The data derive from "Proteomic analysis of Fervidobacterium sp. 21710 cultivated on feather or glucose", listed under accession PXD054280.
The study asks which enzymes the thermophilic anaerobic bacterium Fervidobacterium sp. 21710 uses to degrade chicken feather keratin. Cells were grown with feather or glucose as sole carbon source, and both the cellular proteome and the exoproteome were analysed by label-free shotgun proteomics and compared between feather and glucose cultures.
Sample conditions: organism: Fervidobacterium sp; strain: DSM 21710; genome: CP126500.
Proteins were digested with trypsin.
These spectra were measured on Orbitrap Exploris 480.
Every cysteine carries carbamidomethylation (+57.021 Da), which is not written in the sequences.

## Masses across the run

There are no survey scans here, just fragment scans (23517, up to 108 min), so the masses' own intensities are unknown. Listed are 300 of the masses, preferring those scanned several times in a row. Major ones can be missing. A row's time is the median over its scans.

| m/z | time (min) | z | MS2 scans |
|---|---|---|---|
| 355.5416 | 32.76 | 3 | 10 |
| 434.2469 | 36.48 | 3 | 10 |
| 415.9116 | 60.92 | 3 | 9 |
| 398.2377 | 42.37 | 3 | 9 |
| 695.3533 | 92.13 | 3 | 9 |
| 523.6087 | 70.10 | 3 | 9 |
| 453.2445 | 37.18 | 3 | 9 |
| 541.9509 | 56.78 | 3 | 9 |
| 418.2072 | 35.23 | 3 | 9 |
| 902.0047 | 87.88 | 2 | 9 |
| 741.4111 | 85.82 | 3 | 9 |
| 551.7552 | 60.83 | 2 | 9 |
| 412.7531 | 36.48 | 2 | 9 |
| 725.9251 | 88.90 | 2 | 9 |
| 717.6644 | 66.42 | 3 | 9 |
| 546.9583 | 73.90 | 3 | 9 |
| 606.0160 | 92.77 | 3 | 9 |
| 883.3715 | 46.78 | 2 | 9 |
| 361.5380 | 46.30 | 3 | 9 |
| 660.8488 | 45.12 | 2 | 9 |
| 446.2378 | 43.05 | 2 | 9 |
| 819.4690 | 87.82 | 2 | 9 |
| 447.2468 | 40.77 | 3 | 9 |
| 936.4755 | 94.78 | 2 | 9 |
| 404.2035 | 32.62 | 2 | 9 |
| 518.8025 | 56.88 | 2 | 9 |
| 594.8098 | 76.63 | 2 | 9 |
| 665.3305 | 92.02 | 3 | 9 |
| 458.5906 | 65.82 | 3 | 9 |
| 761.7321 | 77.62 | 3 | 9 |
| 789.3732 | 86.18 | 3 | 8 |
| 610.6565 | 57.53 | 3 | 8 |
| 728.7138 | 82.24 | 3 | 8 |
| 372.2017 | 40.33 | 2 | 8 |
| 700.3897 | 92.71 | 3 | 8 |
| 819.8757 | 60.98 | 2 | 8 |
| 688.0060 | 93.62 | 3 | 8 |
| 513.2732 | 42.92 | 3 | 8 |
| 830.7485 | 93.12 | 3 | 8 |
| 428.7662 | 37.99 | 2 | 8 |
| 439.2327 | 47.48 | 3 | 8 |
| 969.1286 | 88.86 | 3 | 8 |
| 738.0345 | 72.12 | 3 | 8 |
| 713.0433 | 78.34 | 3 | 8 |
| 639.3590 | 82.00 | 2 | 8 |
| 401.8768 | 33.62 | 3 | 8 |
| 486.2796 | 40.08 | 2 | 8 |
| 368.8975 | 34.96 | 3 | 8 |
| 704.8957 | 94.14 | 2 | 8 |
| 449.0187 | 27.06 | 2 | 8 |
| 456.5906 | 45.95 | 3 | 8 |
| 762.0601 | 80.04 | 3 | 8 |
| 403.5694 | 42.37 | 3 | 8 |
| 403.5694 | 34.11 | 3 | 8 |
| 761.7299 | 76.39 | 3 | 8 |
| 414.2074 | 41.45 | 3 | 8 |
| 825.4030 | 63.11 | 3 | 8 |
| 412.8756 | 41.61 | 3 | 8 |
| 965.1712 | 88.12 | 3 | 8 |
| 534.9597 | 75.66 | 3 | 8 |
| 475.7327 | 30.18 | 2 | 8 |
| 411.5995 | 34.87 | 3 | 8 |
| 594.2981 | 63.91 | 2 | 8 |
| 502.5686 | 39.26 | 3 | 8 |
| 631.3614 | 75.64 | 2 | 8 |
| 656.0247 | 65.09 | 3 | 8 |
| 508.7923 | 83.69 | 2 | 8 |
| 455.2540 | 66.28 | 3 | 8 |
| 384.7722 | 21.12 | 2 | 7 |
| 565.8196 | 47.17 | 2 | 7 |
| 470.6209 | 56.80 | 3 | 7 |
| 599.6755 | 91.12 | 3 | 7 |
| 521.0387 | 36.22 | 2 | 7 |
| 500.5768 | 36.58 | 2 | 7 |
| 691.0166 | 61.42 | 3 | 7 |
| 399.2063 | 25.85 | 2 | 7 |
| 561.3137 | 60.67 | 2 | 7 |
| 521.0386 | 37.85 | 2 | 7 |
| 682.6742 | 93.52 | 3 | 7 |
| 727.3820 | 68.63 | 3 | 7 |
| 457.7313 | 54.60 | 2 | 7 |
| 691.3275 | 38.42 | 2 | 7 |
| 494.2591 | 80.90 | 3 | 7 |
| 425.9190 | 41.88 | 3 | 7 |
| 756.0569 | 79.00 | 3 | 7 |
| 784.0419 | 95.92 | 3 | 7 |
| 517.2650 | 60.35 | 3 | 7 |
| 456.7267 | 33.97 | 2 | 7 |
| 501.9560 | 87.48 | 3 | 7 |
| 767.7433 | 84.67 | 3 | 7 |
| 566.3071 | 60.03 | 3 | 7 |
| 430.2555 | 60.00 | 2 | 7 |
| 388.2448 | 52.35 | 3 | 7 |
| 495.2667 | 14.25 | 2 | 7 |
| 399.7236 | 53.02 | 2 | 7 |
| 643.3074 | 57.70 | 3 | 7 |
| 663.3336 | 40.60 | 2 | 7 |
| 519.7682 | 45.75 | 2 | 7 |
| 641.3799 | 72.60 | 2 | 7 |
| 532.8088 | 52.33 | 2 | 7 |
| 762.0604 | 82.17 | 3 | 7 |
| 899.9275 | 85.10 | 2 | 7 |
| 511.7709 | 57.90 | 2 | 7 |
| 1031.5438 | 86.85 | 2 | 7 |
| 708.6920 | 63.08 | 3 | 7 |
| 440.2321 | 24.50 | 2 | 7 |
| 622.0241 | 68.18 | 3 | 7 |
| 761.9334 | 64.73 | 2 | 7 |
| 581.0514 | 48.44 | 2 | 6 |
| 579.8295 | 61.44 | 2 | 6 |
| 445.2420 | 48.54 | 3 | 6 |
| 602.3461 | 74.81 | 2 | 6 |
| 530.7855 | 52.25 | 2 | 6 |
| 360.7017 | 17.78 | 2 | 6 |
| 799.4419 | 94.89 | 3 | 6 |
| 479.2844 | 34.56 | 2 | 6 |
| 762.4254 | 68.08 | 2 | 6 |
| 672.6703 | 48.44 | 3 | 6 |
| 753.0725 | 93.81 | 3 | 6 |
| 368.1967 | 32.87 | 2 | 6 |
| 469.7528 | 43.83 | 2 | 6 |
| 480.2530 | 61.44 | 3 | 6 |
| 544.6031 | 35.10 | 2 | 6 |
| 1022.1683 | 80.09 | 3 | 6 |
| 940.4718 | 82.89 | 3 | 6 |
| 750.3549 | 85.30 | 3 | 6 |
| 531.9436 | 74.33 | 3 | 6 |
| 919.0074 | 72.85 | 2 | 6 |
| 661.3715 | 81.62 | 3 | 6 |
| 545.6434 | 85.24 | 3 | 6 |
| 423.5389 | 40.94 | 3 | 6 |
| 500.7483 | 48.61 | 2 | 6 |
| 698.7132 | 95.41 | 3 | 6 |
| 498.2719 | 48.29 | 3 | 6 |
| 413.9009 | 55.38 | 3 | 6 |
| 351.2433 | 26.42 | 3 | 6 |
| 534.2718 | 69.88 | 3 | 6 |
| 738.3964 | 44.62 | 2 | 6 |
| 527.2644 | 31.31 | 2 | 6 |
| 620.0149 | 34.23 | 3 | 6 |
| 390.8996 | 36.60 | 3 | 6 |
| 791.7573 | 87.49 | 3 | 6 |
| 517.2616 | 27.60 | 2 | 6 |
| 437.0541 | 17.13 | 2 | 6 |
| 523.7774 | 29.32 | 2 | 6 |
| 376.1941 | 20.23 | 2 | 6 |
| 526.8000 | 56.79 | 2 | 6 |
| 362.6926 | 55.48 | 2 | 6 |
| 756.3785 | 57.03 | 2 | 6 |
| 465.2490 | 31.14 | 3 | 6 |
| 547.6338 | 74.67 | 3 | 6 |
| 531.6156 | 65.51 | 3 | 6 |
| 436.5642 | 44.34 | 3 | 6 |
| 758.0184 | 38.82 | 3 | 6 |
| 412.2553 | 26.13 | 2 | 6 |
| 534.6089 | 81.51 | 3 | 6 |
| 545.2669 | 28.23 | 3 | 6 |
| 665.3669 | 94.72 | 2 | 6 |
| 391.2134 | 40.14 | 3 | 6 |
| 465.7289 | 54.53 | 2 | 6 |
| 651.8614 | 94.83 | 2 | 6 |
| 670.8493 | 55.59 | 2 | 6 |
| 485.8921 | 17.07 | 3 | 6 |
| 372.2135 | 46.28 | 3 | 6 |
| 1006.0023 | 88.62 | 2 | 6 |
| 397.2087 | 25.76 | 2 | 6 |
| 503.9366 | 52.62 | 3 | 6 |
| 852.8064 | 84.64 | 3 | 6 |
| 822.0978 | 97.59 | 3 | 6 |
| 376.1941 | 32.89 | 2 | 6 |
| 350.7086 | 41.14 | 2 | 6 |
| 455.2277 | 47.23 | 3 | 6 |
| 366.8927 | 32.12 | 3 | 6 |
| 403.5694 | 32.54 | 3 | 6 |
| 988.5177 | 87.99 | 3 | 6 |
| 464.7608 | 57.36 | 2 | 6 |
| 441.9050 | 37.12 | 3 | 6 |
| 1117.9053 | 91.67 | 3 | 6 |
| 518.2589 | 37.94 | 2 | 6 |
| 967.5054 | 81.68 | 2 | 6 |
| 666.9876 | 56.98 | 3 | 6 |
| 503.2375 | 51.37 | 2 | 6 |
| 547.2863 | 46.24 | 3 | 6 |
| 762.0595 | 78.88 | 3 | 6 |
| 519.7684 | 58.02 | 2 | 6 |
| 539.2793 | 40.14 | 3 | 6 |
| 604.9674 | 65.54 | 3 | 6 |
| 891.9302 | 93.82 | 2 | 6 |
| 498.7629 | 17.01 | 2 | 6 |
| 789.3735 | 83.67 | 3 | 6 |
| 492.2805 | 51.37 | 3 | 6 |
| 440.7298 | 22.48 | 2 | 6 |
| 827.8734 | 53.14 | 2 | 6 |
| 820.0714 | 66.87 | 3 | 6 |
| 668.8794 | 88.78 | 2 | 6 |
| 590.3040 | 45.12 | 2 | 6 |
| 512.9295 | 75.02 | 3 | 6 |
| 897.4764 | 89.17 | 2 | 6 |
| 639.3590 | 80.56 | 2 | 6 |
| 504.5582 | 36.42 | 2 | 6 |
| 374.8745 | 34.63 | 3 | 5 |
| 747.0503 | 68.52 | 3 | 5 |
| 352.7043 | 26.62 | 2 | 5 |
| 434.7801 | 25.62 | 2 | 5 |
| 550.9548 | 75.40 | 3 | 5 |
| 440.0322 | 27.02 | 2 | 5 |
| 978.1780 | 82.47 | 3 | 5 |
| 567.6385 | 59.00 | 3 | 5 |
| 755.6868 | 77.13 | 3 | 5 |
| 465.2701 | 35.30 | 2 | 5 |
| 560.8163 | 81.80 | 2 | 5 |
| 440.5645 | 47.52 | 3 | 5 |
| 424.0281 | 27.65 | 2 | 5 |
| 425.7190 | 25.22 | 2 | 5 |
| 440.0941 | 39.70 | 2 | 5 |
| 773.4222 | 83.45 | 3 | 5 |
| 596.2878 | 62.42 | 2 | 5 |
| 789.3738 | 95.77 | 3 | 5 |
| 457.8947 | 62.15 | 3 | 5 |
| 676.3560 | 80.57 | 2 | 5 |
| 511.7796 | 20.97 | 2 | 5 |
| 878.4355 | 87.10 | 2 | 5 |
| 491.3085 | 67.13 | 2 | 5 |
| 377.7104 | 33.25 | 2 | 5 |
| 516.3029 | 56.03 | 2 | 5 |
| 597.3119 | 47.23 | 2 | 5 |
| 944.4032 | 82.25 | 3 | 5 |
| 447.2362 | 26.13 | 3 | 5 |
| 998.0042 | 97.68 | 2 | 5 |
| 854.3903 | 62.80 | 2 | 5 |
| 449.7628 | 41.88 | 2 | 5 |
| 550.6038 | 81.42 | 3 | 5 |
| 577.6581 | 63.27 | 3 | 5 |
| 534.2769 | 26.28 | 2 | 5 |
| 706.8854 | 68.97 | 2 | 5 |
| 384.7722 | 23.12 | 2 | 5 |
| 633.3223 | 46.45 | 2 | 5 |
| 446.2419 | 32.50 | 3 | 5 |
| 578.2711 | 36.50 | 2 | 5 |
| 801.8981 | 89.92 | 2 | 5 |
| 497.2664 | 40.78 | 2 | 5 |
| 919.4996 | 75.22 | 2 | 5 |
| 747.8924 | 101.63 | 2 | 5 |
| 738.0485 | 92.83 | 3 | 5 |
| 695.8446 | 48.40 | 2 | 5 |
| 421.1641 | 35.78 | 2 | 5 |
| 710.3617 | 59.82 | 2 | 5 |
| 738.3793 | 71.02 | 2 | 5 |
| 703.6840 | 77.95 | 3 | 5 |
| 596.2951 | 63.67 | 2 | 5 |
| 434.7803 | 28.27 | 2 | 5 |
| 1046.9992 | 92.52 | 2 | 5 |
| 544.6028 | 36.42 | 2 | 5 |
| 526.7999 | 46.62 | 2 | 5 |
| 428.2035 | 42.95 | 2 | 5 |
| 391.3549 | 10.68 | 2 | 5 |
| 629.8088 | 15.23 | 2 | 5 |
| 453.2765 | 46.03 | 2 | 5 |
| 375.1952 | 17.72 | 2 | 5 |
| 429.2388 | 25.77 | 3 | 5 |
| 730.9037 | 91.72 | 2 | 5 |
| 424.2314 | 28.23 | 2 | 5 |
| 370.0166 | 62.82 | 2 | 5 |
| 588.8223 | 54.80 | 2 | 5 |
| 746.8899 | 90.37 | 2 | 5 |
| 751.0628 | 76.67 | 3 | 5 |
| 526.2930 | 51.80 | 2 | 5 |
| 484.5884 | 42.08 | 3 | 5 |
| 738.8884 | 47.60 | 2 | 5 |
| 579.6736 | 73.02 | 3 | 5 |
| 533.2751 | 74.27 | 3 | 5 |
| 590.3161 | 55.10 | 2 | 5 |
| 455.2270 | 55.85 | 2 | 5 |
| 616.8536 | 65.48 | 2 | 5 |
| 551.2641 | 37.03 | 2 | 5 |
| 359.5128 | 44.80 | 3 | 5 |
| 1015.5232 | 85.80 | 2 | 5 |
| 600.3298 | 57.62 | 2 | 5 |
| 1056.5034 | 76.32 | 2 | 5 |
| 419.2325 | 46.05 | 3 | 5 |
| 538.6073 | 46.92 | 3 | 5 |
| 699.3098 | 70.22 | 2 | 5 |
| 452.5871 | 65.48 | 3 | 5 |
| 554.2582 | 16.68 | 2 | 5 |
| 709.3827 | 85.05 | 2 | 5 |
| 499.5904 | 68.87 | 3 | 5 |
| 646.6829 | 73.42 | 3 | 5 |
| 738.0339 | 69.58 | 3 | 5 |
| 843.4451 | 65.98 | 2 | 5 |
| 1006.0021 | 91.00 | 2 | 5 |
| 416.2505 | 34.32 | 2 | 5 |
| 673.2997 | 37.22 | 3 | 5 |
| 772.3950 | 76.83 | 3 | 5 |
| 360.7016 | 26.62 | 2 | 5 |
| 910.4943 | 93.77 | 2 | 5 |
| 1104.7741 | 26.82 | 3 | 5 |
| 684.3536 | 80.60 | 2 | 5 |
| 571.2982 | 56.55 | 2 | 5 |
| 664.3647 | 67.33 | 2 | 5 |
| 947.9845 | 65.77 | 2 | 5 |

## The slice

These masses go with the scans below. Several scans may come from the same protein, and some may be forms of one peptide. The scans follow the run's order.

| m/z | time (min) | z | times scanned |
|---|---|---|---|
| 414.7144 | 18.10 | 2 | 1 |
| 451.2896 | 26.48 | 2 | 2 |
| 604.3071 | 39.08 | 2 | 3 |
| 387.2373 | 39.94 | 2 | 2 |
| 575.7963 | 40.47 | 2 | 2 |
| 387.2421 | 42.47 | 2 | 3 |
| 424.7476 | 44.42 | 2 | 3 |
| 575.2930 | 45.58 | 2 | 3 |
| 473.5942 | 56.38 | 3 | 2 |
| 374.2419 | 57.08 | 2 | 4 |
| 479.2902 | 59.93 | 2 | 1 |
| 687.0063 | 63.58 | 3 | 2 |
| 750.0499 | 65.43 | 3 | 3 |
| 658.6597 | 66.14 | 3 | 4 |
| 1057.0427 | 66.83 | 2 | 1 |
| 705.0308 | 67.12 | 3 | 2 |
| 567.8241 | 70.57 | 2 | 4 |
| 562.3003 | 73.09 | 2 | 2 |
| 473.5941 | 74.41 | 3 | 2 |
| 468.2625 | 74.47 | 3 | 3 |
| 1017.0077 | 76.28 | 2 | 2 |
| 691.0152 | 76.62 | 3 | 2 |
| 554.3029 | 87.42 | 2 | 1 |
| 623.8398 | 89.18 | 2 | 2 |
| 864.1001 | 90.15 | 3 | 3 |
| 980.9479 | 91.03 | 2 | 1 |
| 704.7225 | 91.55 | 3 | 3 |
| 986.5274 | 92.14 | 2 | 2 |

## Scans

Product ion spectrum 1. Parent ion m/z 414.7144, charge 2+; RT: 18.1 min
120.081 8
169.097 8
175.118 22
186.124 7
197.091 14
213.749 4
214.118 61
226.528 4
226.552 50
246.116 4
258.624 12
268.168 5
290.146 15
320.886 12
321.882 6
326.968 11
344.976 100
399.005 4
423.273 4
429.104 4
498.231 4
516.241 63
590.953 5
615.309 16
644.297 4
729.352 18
Identified fragments: y1 at 175.12; y2 at 290.15; y4 at 516.24; y4^2+ at 258.62; y5 at 615.31; y6 at 729.35; b2 at 214.12; y4-H2O at 498.23; b2-NH3 at 197.09; a2 at 186.12
Hits:
* VNVPEDR, probability 0.99

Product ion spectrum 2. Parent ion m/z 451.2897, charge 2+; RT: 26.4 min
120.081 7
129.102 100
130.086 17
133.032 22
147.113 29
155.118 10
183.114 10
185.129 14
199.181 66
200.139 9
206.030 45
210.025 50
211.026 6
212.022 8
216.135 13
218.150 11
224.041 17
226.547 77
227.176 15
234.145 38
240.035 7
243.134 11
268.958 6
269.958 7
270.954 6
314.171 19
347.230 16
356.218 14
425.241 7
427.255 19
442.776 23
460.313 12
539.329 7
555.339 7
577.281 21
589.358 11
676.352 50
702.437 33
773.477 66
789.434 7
Identified fragments: y1 at 147.11; y2 at 234.15; y3 at 347.23; y4 at 460.31; y5 at 589.36; y6 at 702.44; y7 at 773.48; b2 at 200.14; y1-H2O at 129.10; y1-NH3 at 130.09; y2-H2O at 216.14; b2-NH3 at 183.11; b4-NH3 at 425.24; prec-NH3^2+ at 442.78; AIE internal at 314.17; IEL internal at 356.22; AIEL internal at 427.26
Hits:
* KAIELLSK, probability 0.99

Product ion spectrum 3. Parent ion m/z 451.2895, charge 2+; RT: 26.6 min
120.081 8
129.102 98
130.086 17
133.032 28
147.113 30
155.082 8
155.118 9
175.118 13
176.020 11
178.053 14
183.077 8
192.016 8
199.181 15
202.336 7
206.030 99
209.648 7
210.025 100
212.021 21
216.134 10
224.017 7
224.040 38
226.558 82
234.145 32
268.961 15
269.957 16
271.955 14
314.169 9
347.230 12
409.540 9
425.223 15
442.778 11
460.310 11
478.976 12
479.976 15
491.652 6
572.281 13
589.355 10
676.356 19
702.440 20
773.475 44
The same precursor as scan 2 and at about the same time. Shared peaks include scan 2's y1, y2, y3, y4, y5, y6 and y7.
Identified fragments: y1 at 147.11; y2 at 234.15; y3 at 347.23; y4 at 460.31; y5 at 589.36; y6 at 702.44; y7 at 773.48; y1-H2O at 129.10; y1-NH3 at 130.09; y2-H2O at 216.13; prec-NH3^2+ at 442.78; AIE internal at 314.17
Hits:
* KAIELLSK, probability 0.99

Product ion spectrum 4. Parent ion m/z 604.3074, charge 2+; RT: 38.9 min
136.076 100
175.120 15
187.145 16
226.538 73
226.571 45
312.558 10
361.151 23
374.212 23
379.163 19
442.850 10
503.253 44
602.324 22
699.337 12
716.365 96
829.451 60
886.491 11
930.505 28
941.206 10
Identified fragments: y1 at 175.12; y3 at 374.21; y4 at 503.25; y5 at 602.32; y6 at 716.37; y7 at 829.45; y8 at 930.51; b4 at 379.16; y6-NH3 at 699.34; b4-H2O at 361.15; imm. Y at 136.08
Hits:
* GGYTINVEQAR, probability 0.99

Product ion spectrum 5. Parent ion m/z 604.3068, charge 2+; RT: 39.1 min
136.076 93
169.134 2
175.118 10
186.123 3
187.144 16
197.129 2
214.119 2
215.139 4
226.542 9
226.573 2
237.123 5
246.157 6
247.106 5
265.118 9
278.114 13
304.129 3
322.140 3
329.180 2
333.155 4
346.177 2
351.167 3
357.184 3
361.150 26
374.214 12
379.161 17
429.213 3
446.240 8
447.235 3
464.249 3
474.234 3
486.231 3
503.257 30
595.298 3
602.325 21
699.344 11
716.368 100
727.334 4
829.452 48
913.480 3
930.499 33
The same precursor as scan 4 and at about the same time. Recurring here: that scan's b4, y1, y3, y4, y5, y6, y7 and y8.
Identified fragments: y1 at 175.12; y2 at 246.16; y3 at 374.21; y4 at 503.26; y5 at 602.33; y6 at 716.37; y7 at 829.45; y8 at 930.50; b3 at 278.11; b4 at 379.16; y3-NH3 at 357.18; y4-NH3 at 486.23; y6-NH3 at 699.34; y8-NH3 at 913.48; b4-H2O at 361.15; b5-H2O at 474.23; a4 at 351.17; prec-H2O^2+ at 595.30; NV-CO internal at 186.12; TI-CO internal at 187.14; TI-H2O internal at 197.13; NV internal at 214.12; TI internal at 215.14; YT-CO internal at 237.12; YT-H2O internal at 247.11; YT internal at 265.12; GYT-H2O internal at 304.13; GYT internal at 322.14; TIN internal at 329.18; imm. Y at 136.08
Hits:
* GGYTINVEQAR, probability 0.99

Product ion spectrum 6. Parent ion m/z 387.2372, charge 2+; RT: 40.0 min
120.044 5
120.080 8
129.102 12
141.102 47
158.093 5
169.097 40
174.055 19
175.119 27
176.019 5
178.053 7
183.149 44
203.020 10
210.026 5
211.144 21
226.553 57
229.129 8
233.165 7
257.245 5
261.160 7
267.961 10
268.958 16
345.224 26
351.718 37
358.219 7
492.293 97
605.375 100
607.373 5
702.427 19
Identified fragments: y1 at 175.12; y3 at 345.22; y4 at 492.29; y5 at 605.38; y6 at 702.43; y6^2+ at 351.72; b2 at 169.10; y1-NH3 at 158.09; y2-NH3 at 229.13; a2 at 141.10; PL-CO internal at 183.15; PL internal at 211.14; LF-CO internal at 233.17; LF internal at 261.16; imm. F at 120.08
Hits:
* APLFVAR, probability 0.50
* APIFVAR, probability 0.50
These differ only by I and L, which have the same mass.

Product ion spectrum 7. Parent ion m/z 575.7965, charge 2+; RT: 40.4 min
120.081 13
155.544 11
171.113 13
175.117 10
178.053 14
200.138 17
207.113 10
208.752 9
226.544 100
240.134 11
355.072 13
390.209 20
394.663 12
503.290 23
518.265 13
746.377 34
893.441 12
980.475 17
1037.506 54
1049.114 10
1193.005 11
Identified fragments: y1 at 175.12; y3 at 390.21; y4 at 503.29; y6 at 746.38; y7 at 893.44; y8 at 980.48; y9 at 1037.51; b2 at 171.11; b3-H2O at 240.13; imm. F at 120.08
Hits:
* IGSFNEISQR, probability 0.99

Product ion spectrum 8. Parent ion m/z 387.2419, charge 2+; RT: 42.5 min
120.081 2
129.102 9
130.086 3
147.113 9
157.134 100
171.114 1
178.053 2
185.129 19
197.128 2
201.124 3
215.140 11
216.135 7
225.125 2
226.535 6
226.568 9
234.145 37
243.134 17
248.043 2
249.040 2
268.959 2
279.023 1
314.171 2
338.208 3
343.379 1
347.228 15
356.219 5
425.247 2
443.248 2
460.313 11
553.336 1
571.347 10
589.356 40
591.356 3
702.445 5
Against scan 3, this peptide measures about 128.10 Da lighter. Recurring here: scan 3's y1, y2, y3, y4, y5 and y6.
Identified fragments: y1 at 147.11; y2 at 234.15; y3 at 347.23; y4 at 460.31; y5 at 589.36; y6 at 702.45; b2 at 185.13; b3 at 314.17; y1-H2O at 129.10; y1-NH3 at 130.09; y2-H2O at 216.14; y5-H2O at 571.35; a2 at 157.13; LS internal at 201.12; IE-CO internal at 215.14; IE-H2O internal at 225.13; IE internal at 243.13; IEL-H2O internal at 338.21; IEL internal at 356.22; ELLS internal at 443.25
Hits:
* AIELLSK, probability 0.98

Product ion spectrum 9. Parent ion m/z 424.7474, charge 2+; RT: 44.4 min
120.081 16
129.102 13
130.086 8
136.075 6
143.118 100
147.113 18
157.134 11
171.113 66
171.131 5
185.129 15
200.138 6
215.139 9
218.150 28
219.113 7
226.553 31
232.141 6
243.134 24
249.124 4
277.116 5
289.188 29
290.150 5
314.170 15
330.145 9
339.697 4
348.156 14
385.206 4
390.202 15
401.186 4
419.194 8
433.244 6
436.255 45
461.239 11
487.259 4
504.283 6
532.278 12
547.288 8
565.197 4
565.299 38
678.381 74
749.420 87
Identified fragments: y1 at 147.11; y2 at 218.15; y3 at 289.19; y4 at 436.26; y5 at 565.30; y6 at 678.38; y6^2+ at 339.70; y7 at 749.42; b2 at 171.11; y1-H2O at 129.10; y1-NH3 at 130.09; y2-H2O at 200.14; y5-H2O at 547.29; a2 at 143.12; AL-CO internal at 157.13; AL internal at 185.13; LE-CO internal at 215.14; FA internal at 219.11; LE internal at 243.13; EF-CO internal at 249.12; EF internal at 277.12; FAA internal at 290.15; ALE internal at 314.17; EFA-H2O internal at 330.15; EFA internal at 348.16; LEF internal at 390.20; EFAA internal at 419.19; ALEF internal at 461.24; imm. F at 120.08
Hits:
* VALEFAAK, probability 0.99

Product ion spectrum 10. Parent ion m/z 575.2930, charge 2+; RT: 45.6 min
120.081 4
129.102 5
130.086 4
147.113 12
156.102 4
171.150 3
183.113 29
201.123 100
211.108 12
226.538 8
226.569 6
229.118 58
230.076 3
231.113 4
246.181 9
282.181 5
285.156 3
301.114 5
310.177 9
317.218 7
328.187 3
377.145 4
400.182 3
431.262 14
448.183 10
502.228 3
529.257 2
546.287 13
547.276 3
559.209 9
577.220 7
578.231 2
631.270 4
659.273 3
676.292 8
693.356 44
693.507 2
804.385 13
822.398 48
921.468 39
Identified fragments: y1 at 147.11; y2 at 246.18; y3 at 317.22; y4 at 431.26; y5 at 546.29; y6 at 693.36; y7 at 822.40; y8 at 921.47; b2 at 229.12; b3 at 328.19; y1-H2O at 129.10; y1-NH3 at 130.09; y5-NH3 at 529.26; y7-H2O at 804.39; b2-H2O at 211.11; b3-H2O at 310.18; a2 at 201.12; DN internal at 230.08; NAV internal at 285.16; DNA internal at 301.11; FDN internal at 377.15; DNAV internal at 400.18; FDNA internal at 448.18; imm. F at 120.08
Hits:
* EVVEFDNAVK, probability 0.99

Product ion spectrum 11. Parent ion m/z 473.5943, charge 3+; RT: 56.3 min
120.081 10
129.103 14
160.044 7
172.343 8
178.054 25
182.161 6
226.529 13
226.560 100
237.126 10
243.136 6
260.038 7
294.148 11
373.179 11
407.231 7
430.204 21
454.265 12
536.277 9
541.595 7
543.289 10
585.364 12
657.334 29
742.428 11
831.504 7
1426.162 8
Identified fragments: y2 at 294.15; y3 at 407.23; y4 at 536.28; b3 at 373.18; b4 at 430.20; b5 at 543.29; b6 at 657.33; y1-H2O at 129.10; y5-CH4SO at 585.36
Hits:
* RTDGLNLIELM(ox)K, probability 0.99

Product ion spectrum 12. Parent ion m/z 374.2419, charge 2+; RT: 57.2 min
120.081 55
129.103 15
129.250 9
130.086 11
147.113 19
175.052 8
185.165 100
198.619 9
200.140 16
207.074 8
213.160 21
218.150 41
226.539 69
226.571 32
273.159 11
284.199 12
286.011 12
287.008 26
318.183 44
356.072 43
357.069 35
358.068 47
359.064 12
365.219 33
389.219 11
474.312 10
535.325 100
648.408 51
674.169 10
Identified fragments: y1 at 147.11; y2 at 218.15; y3 at 365.22; y5 at 535.33; y6 at 648.41; b2 at 213.16; y1-H2O at 129.10; y1-NH3 at 130.09; y2-H2O at 200.14; a2 at 185.17; LGL internal at 284.20; GLF internal at 318.18; GLFA internal at 389.22; imm. F at 120.08
Hits:
* VLGLFAK, probability 0.95

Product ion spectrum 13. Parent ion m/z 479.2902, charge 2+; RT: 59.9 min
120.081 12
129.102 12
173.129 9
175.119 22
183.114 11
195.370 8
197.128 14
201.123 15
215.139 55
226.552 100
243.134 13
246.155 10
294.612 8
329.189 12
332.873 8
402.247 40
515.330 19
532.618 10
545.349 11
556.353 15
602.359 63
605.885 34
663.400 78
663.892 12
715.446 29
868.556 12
Identified fragments: y1 at 175.12; y2 at 246.16; y4 at 402.25; y5 at 515.33; y6 at 602.36; y7 at 715.45; b2 at 243.13; a2 at 215.14
Hits:
* ELLSLGVAR, probability 0.99

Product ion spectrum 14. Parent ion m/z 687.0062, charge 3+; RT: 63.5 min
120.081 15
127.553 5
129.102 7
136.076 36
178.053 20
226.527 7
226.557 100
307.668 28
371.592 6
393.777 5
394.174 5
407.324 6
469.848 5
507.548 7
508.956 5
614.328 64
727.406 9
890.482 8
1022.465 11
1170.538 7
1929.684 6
Identified fragments: y5 at 614.33; y5^2+ at 307.67; y6 at 727.41; y7 at 890.48; b8 at 1022.47; imm. F at 120.08; imm. Y at 136.08
Hits:
* YTEIKEEEFYIPENVR, probability 0.90

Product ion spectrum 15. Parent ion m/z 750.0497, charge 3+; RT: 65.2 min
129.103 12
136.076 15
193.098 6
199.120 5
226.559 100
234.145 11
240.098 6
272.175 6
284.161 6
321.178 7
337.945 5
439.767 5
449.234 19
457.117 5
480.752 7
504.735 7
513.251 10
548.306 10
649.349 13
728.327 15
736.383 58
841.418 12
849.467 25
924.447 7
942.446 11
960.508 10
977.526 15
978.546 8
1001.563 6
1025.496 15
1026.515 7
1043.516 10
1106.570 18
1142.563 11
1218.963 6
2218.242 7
Identified fragments: y2 at 234.15; y3 at 321.18; y4 at 449.23; y5 at 548.31; y6 at 649.35; y7 at 736.38; y8 at 849.47; y9 at 977.53; y10 at 1106.57; b6 at 728.33; b7 at 841.42; b8 at 942.45; b9 at 1043.52; b10 at 1142.56; y1-H2O at 129.10; y9-NH3 at 960.51; y9-NH3^2+ at 480.75; b8-H2O at 924.45; b9-H2O at 1025.50; b9-H2O^2+ at 513.25; imm. Y at 136.08
Hits:
* SKGYEYITTVEQLSTVQSSK, probability 0.99

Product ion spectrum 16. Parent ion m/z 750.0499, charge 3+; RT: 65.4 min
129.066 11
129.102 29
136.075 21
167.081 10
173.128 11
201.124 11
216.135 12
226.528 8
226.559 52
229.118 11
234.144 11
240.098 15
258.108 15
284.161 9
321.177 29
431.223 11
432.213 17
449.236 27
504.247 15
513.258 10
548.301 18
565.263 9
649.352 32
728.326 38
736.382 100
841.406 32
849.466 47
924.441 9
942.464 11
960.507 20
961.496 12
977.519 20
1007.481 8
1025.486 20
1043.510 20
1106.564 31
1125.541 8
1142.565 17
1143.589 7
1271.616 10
Same precursor as scan 15 and at about the same time. The peaks in common include scan 15's y3, y4, y5, y6, y7, y8, y9 and y10.
Identified fragments: y2 at 234.14; y3 at 321.18; y4 at 449.24; y5 at 548.30; y6 at 649.35; y7 at 736.38; y8 at 849.47; y9 at 977.52; y10 at 1106.56; b2 at 216.14; b5 at 565.26; b6 at 728.33; b7 at 841.41; b8 at 942.46; b9 at 1043.51; b10 at 1142.57; b11 at 1271.62; y1-H2O at 129.10; y4-H2O at 431.22; y4-NH3 at 432.21; y9-NH3 at 960.51; b8-H2O at 924.44; b9-H2O at 1025.49; b9-H2O^2+ at 513.26; b10-NH3 at 1125.54; TV-CO internal at 173.13; TV internal at 201.12; VE internal at 229.12; EQ-H2O internal at 240.10; EQ internal at 258.11; imm. Y at 136.08
Hits:
* SKGYEYITTVEQLSTVQSSK, probability 0.99

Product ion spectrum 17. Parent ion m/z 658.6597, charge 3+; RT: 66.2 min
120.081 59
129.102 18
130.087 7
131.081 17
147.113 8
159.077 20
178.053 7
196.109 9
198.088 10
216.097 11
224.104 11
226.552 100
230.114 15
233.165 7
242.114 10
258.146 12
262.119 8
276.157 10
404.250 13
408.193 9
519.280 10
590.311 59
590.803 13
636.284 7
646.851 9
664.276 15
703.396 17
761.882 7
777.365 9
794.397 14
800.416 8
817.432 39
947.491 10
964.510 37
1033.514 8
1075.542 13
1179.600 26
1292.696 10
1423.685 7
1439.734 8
Identified fragments: y1 at 147.11; y2 at 276.16; y3 at 404.25; y4 at 519.28; y5 at 590.31; y6 at 703.40; y7 at 817.43; y8 at 964.51; y10 at 1179.60; y11 at 1292.70; y11^2+ at 646.85; y12 at 1439.73; b2 at 159.08; y1-H2O at 129.10; y1-NH3 at 130.09; y2-H2O at 258.15; y7-NH3 at 800.42; y8-NH3 at 947.49; y9-NH3 at 1075.54; b3-H2O at 242.11; b6-H2O at 664.28; b7-H2O at 777.37; a2 at 131.08; SQ-H2O internal at 198.09; SQ internal at 216.10; TQ internal at 230.11; FN internal at 262.12; M(ox)FL internal at 408.19; imm. F at 120.08
Hits:
* GTTQM(ox)FLSQFNIADKEK, probability 0.99

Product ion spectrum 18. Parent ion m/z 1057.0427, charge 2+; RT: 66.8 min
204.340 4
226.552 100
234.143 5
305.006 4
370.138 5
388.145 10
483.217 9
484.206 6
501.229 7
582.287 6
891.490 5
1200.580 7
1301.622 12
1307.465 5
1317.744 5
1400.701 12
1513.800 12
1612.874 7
Identified fragments: y2 at 234.14; y9 at 891.49; y12 at 1200.58; y13 at 1301.62; y14 at 1400.70; y15 at 1513.80; y16 at 1612.87; b4 at 388.15; b5 at 501.23; b4-H2O at 370.14; b5-H2O at 483.22; b5-NH3 at 484.21; b6-H2O at 582.29
Hits:
* DGNTLVIVTGDHETGGLSLSK, probability 0.90

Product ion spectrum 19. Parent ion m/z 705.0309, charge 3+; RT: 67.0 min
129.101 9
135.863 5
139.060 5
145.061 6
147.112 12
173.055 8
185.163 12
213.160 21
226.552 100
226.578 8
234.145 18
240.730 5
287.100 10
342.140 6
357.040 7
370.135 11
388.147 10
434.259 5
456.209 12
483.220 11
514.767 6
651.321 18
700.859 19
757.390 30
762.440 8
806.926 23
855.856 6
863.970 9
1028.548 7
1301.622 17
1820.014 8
Same neutral mass as scan 18, in a different charge state and at about the same time. Recurring here: scan 18's b4, y2 and y13.
Identified fragments: y1 at 147.11; y2 at 234.15; y4 at 434.26; y8 at 762.44; y10 at 1028.55; y10^2+ at 514.77; y13 at 1301.62; y13^2+ at 651.32; y14^2+ at 700.86; y15^2+ at 757.39; y16^2+ at 806.93; b2 at 173.06; b3 at 287.10; b4 at 388.15; y1-H2O at 129.10; b4-H2O at 370.14; b5-H2O at 483.22; a2 at 145.06; LV-CO internal at 185.16; LV internal at 213.16
Hits:
* DGNTLVIVTGDHETGGLSLSK, probability 0.99

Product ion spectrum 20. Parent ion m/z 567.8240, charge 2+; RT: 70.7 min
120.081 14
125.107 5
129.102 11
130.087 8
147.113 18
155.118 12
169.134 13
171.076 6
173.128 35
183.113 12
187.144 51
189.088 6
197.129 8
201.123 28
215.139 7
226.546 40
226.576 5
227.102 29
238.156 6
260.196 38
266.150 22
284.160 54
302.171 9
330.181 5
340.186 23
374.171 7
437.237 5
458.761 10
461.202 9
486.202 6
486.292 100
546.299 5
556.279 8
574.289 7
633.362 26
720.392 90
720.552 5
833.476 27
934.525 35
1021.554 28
Identified fragments: y1 at 147.11; y2 at 260.20; y4 at 486.29; y5 at 633.36; y6 at 720.39; y7 at 833.48; y8 at 934.53; y9 at 1021.55; b2 at 201.12; b3 at 302.17; y1-H2O at 129.10; y1-NH3 at 130.09; y8-H2O^2+ at 458.76; b2-H2O at 183.11; b3-H2O at 284.16; a2 at 173.13; ST-H2O internal at 171.08; TI-CO internal at 187.14; ST internal at 189.09; TI-H2O internal at 197.13; TI internal at 215.14; PE internal at 227.10; PEI internal at 340.19; FPE internal at 374.17; SFPE internal at 461.20; imm. F at 120.08
Hits:
* LSTISFPEIK, probability 0.99

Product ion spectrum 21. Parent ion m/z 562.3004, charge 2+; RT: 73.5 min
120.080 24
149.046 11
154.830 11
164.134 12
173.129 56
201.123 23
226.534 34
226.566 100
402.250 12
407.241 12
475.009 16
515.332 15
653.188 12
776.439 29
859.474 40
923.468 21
Identified fragments: y3 at 402.25; y4 at 515.33; y6 at 776.44; y7 at 923.47; b2 at 201.12; y7-CH4SO at 859.47; a2 at 173.13; imm. F at 120.08
Hits:
* SLM(ox)NFLNLR, probability 0.99

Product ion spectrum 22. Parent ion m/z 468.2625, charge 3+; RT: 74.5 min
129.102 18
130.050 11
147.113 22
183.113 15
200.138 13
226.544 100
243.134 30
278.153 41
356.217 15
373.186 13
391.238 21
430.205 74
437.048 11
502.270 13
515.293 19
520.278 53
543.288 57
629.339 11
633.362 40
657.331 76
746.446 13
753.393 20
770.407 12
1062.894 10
Relative to scan 11, this peptide measures about 16.00 Da lighter. Shared peaks include that scan's b3, b4, b5 and b6. Moved by the same mass: scan 11's y2 to 278.15, y3 to 391.24, y4 to 520.28.
Identified fragments: y1 at 147.11; y2 at 278.15; y3 at 391.24; y4 at 520.28; y5 at 633.36; y6 at 746.45; b3 at 373.19; b4 at 430.21; b5 at 543.29; b6 at 657.33; b7 at 770.41; y1-H2O at 129.10; y4-H2O at 502.27; b7-NH3 at 753.39; a5 at 515.29; a6 at 629.34; IE internal at 243.13; LIE internal at 356.22
Hits:
* RTDGLNLIELMK, probability 0.99

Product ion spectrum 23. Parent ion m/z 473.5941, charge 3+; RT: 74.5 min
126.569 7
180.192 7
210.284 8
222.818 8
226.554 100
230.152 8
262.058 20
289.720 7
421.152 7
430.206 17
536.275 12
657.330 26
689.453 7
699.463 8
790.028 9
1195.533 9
The same precursor as scan 11, but 18 min later. Shared peaks include scan 11's b4, b6 and y4.
Identified fragments: y4 at 536.28; b4 at 430.21; b6 at 657.33; y2-CH4SO at 230.15
Hits:
* RTDGLNLIELM(ox)K, probability 0.90

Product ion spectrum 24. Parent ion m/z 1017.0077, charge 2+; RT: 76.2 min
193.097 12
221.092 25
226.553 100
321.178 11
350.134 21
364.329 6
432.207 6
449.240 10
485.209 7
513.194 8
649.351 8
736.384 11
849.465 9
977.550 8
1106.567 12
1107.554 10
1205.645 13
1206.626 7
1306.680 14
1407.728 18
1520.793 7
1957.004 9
Compared with scan 15, this peptide measures about 215.13 Da lighter. The peaks in common include that scan's y3, y4, y6, y7, y8 and y10. Shifted by that mass: scan 15's b6 to 513.19 (b4 here).
Identified fragments: y3 at 321.18; y4 at 449.24; y6 at 649.35; y7 at 736.38; y8 at 849.47; y10 at 1106.57; y11 at 1205.65; y12 at 1306.68; y13 at 1407.73; b2 at 221.09; b3 at 350.13; b4 at 513.19; y4-NH3 at 432.21; a2 at 193.10
Hits:
* GYEYITTVEQLSTVQSSK, probability 0.99

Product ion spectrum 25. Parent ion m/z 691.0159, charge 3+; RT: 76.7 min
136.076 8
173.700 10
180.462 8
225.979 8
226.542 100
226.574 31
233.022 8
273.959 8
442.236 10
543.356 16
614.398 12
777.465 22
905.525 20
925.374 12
Identified fragments: y5 at 543.36; y6 at 614.40; y7 at 777.47; y8 at 905.53; b8 at 925.37; imm. Y at 136.08
Hits:
* ADSHAQWEIQQYAIAIAR, probability 0.90

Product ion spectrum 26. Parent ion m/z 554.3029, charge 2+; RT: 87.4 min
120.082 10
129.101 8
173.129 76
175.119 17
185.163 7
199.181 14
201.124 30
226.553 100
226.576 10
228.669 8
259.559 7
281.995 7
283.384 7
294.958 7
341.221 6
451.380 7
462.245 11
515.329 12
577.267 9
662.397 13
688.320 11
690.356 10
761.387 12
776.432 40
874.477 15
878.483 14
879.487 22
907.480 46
Relative to scan 21, the neutral mass is about 15.99 Da lighter. The peaks in common include that scan's b2, y4 and y6. Shifted by that mass: scan 21's y7 to 907.48.
Identified fragments: y1 at 175.12; y4 at 515.33; y5 at 662.40; y6 at 776.43; y7 at 907.48; b2 at 201.12; a2 at 173.13; LNL internal at 341.22; imm. F at 120.08
Hits:
* SLMNFLNLR, probability 0.99

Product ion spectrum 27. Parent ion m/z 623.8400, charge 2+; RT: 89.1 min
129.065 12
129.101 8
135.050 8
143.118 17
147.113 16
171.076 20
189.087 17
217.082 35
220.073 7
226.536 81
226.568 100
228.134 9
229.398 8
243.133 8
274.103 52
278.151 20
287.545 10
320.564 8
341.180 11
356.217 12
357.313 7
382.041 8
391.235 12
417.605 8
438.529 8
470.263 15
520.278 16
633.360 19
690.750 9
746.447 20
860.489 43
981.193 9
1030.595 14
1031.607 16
Against scan 22, the neutral mass is about 156.10 Da lighter. Recurring here: that scan's y1, y2, y3, y4, y5 and y6. Shifted by that mass: scan 22's b3 to 217.08 (b2 here), b4 to 274.10 (b3 here).
Identified fragments: y1 at 147.11; y2 at 278.15; y3 at 391.24; y4 at 520.28; y5 at 633.36; y6 at 746.45; y7 at 860.49; y9 at 1030.60; b2 at 217.08; b3 at 274.10; y1-H2O at 129.10; a2 at 189.09; LIE internal at 356.22; NLIE internal at 470.26; y9 M+1 at 1031.61
Hits:
* TDGLNLIELMK, probability 0.99

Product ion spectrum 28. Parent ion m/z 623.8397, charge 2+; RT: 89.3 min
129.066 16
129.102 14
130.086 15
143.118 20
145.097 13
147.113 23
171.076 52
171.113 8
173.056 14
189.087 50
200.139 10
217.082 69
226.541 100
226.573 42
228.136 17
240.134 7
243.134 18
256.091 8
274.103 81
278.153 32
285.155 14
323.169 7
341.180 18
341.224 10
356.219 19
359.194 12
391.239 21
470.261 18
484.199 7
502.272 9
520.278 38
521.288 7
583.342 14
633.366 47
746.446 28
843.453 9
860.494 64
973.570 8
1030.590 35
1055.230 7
The same precursor as scan 27 and at about the same time. Shared peaks include scan 27's y1, y2, y3, y4, y5, y6, y7 and y9.
Identified fragments: y1 at 147.11; y2 at 278.15; y3 at 391.24; y4 at 520.28; y5 at 633.37; y6 at 746.45; y7 at 860.49; y8 at 973.57; y9 at 1030.59; b2 at 217.08; b3 at 274.10; y1-H2O at 129.10; y1-NH3 at 130.09; y4-H2O at 502.27; y7-NH3 at 843.45; b3-H2O at 256.09; b5-NH3 at 484.20; a2 at 189.09; GL-CO internal at 143.12; GL internal at 171.11; DG internal at 173.06; LN-CO internal at 200.14; LN internal at 228.14; IE internal at 243.13; GLN internal at 285.16; LIE internal at 356.22; NLIE internal at 470.26
Hits:
* TDGLNLIELMK, probability 0.99

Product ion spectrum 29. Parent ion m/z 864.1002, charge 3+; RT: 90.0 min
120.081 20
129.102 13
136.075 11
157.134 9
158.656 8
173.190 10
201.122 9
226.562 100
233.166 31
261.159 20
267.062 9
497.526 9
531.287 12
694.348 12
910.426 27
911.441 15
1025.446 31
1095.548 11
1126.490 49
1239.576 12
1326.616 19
Identified fragments: y4 at 531.29; y5 at 694.35; y7 at 910.43; y8 at 1025.45; y9 at 1126.49; y10 at 1239.58; y11 at 1326.62; b2 at 261.16; a2 at 233.17; IS internal at 201.12; imm. F at 120.08; imm. Y at 136.08
Hits:
* FIAGLKDWYGISITDSEYENLR, probability 0.90

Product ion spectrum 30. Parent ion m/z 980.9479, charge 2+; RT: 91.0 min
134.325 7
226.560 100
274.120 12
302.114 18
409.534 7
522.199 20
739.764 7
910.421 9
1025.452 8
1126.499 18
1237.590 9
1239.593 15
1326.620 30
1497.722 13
Relative to scan 29, this peptide measures about 629.40 Da lighter. The peaks in common include scan 29's y7, y8, y9, y10 and y11.
Identified fragments: y7 at 910.42; y8 at 1025.45; y9 at 1126.50; y10 at 1239.59; y11 at 1326.62; b2 at 302.11; b4 at 522.20; a2 at 274.12
Hits:
* DWYGISITDSEYENLR, probability 0.90

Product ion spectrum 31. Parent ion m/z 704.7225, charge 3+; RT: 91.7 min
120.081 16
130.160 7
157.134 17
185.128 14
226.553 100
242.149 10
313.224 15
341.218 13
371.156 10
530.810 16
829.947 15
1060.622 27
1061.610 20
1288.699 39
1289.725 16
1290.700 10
Identified fragments: y9 at 1060.62; y9^2+ at 530.81; y11 at 1288.70; b2 at 185.13; b3 at 242.15; b4 at 341.22; a2 at 157.13; a4 at 313.22; PDGT internal at 371.16; imm. F at 120.08
Hits:
* AIGVLPDGTPMPSIFEIAKR, probability 0.90

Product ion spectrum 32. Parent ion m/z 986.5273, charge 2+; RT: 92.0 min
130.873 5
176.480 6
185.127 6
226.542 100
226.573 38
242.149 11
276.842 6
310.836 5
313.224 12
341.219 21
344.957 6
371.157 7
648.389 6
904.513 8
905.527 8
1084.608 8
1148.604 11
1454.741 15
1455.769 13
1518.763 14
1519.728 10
Compared with scan 31, the neutral mass is about 140.11 Da lighter. Shared peaks include scan 31's b2, b3 and b4. Shifted by that mass: scan 31's y11 to 1148.60 (y10 here).
Identified fragments: y8 at 904.51; y10 at 1148.60; y14 at 1518.76; b2 at 185.13; b3 at 242.15; b4 at 341.22; y3-H2O at 313.22; y10-CH4SO at 1084.61; PDGT internal at 371.16
Hits:
* AIGVLPDGTPM(ox)PSIFEIAK, probability 0.90

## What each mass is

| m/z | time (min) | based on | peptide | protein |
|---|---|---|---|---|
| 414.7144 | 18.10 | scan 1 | VNVPEDR | thyX |
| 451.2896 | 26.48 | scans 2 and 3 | KAIELLSK | Alkaline phosphatase (A0A172T420) |
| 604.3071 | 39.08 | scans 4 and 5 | GGYTINVEQAR | Alkaline phosphatase (A0A172T420) |
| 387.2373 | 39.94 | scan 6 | APLFVAR (I or L uncertain) | thyX |
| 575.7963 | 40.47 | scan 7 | IGSFNEISQR | thyX |
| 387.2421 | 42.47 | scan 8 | AIELLSK | Alkaline phosphatase (A0A172T420) |
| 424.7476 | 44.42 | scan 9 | VALEFAAK | Alkaline phosphatase (A0A172T420) |
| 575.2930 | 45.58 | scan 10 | EVVEFDNAVK | Alkaline phosphatase (A0A172T420) |
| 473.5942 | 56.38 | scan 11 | RTDGLNLIELM(ox)K | Alkaline phosphatase (A0A172T420) |
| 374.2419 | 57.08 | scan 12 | VLGLFAK | Alkaline phosphatase (A0A172T420) |
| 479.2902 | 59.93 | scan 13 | ELLSLGVAR | thyX |
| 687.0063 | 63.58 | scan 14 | YTEIKEEEFYIPENVR | thyX |
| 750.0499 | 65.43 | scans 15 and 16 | SKGYEYITTVEQLSTVQSSK | Alkaline phosphatase (A0A172T420) |
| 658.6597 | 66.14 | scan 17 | GTTQM(ox)FLSQFNIADKEK | Alkaline phosphatase (A0A172T420) |
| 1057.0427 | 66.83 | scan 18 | DGNTLVIVTGDHETGGLSLSK | Alkaline phosphatase (A0A172T420) |
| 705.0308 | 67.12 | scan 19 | DGNTLVIVTGDHETGGLSLSK | Alkaline phosphatase (A0A172T420) |
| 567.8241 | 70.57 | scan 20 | LSTISFPEIK | Alkaline phosphatase (A0A172T420) |
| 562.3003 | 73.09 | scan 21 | SLM(ox)NFLNLR | thyX |
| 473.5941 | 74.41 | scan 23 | RTDGLNLIELM(ox)K | Alkaline phosphatase (A0A172T420) |
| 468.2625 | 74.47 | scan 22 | RTDGLNLIELMK | Alkaline phosphatase (A0A172T420) |
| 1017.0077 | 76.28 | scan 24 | GYEYITTVEQLSTVQSSK | Alkaline phosphatase (A0A172T420) |
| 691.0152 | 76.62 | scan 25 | ADSHAQWEIQQYAIAIAR | thyX |
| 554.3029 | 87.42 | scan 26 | SLMNFLNLR | thyX |
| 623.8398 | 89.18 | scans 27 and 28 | TDGLNLIELMK | Alkaline phosphatase (A0A172T420) |
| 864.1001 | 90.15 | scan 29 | FIAGLKDWYGISITDSEYENLR | Alkaline phosphatase (A0A172T420) |
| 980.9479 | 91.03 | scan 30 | DWYGISITDSEYENLR | Alkaline phosphatase (A0A172T420) |
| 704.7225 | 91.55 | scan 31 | AIGVLPDGTPMPSIFEIAKR | Alkaline phosphatase (A0A172T420) |
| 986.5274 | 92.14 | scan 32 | AIGVLPDGTPM(ox)PSIFEIAK | Alkaline phosphatase (A0A172T420) |

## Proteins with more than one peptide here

- Scans 1, 6, 7, 13, 14, 21, 25 and 26: 7 peptides of Flavin-dependent thymidylate synthase (thyX, A0A7V4KEN9, Fervidobacterium pennivorans). These scans cover residues 86-92, 99-131, 163-171 and 194-220 of its 245 residues.
- Scans 2, 3, 4, 5, 8, 9, 10, 11, 12, 15, 16, 17, 18, 19, 20, 22, 23, 24, 27, 28, 29, 30, 31 and 32: 17 peptides of Alkaline phosphatase (JM64_07260, A0A172T420, Fervidobacterium pennivorans). These scans cover residues 87-106, 170-208, 230-237, 266-315, 319-357 and 421-430 of its 436 residues.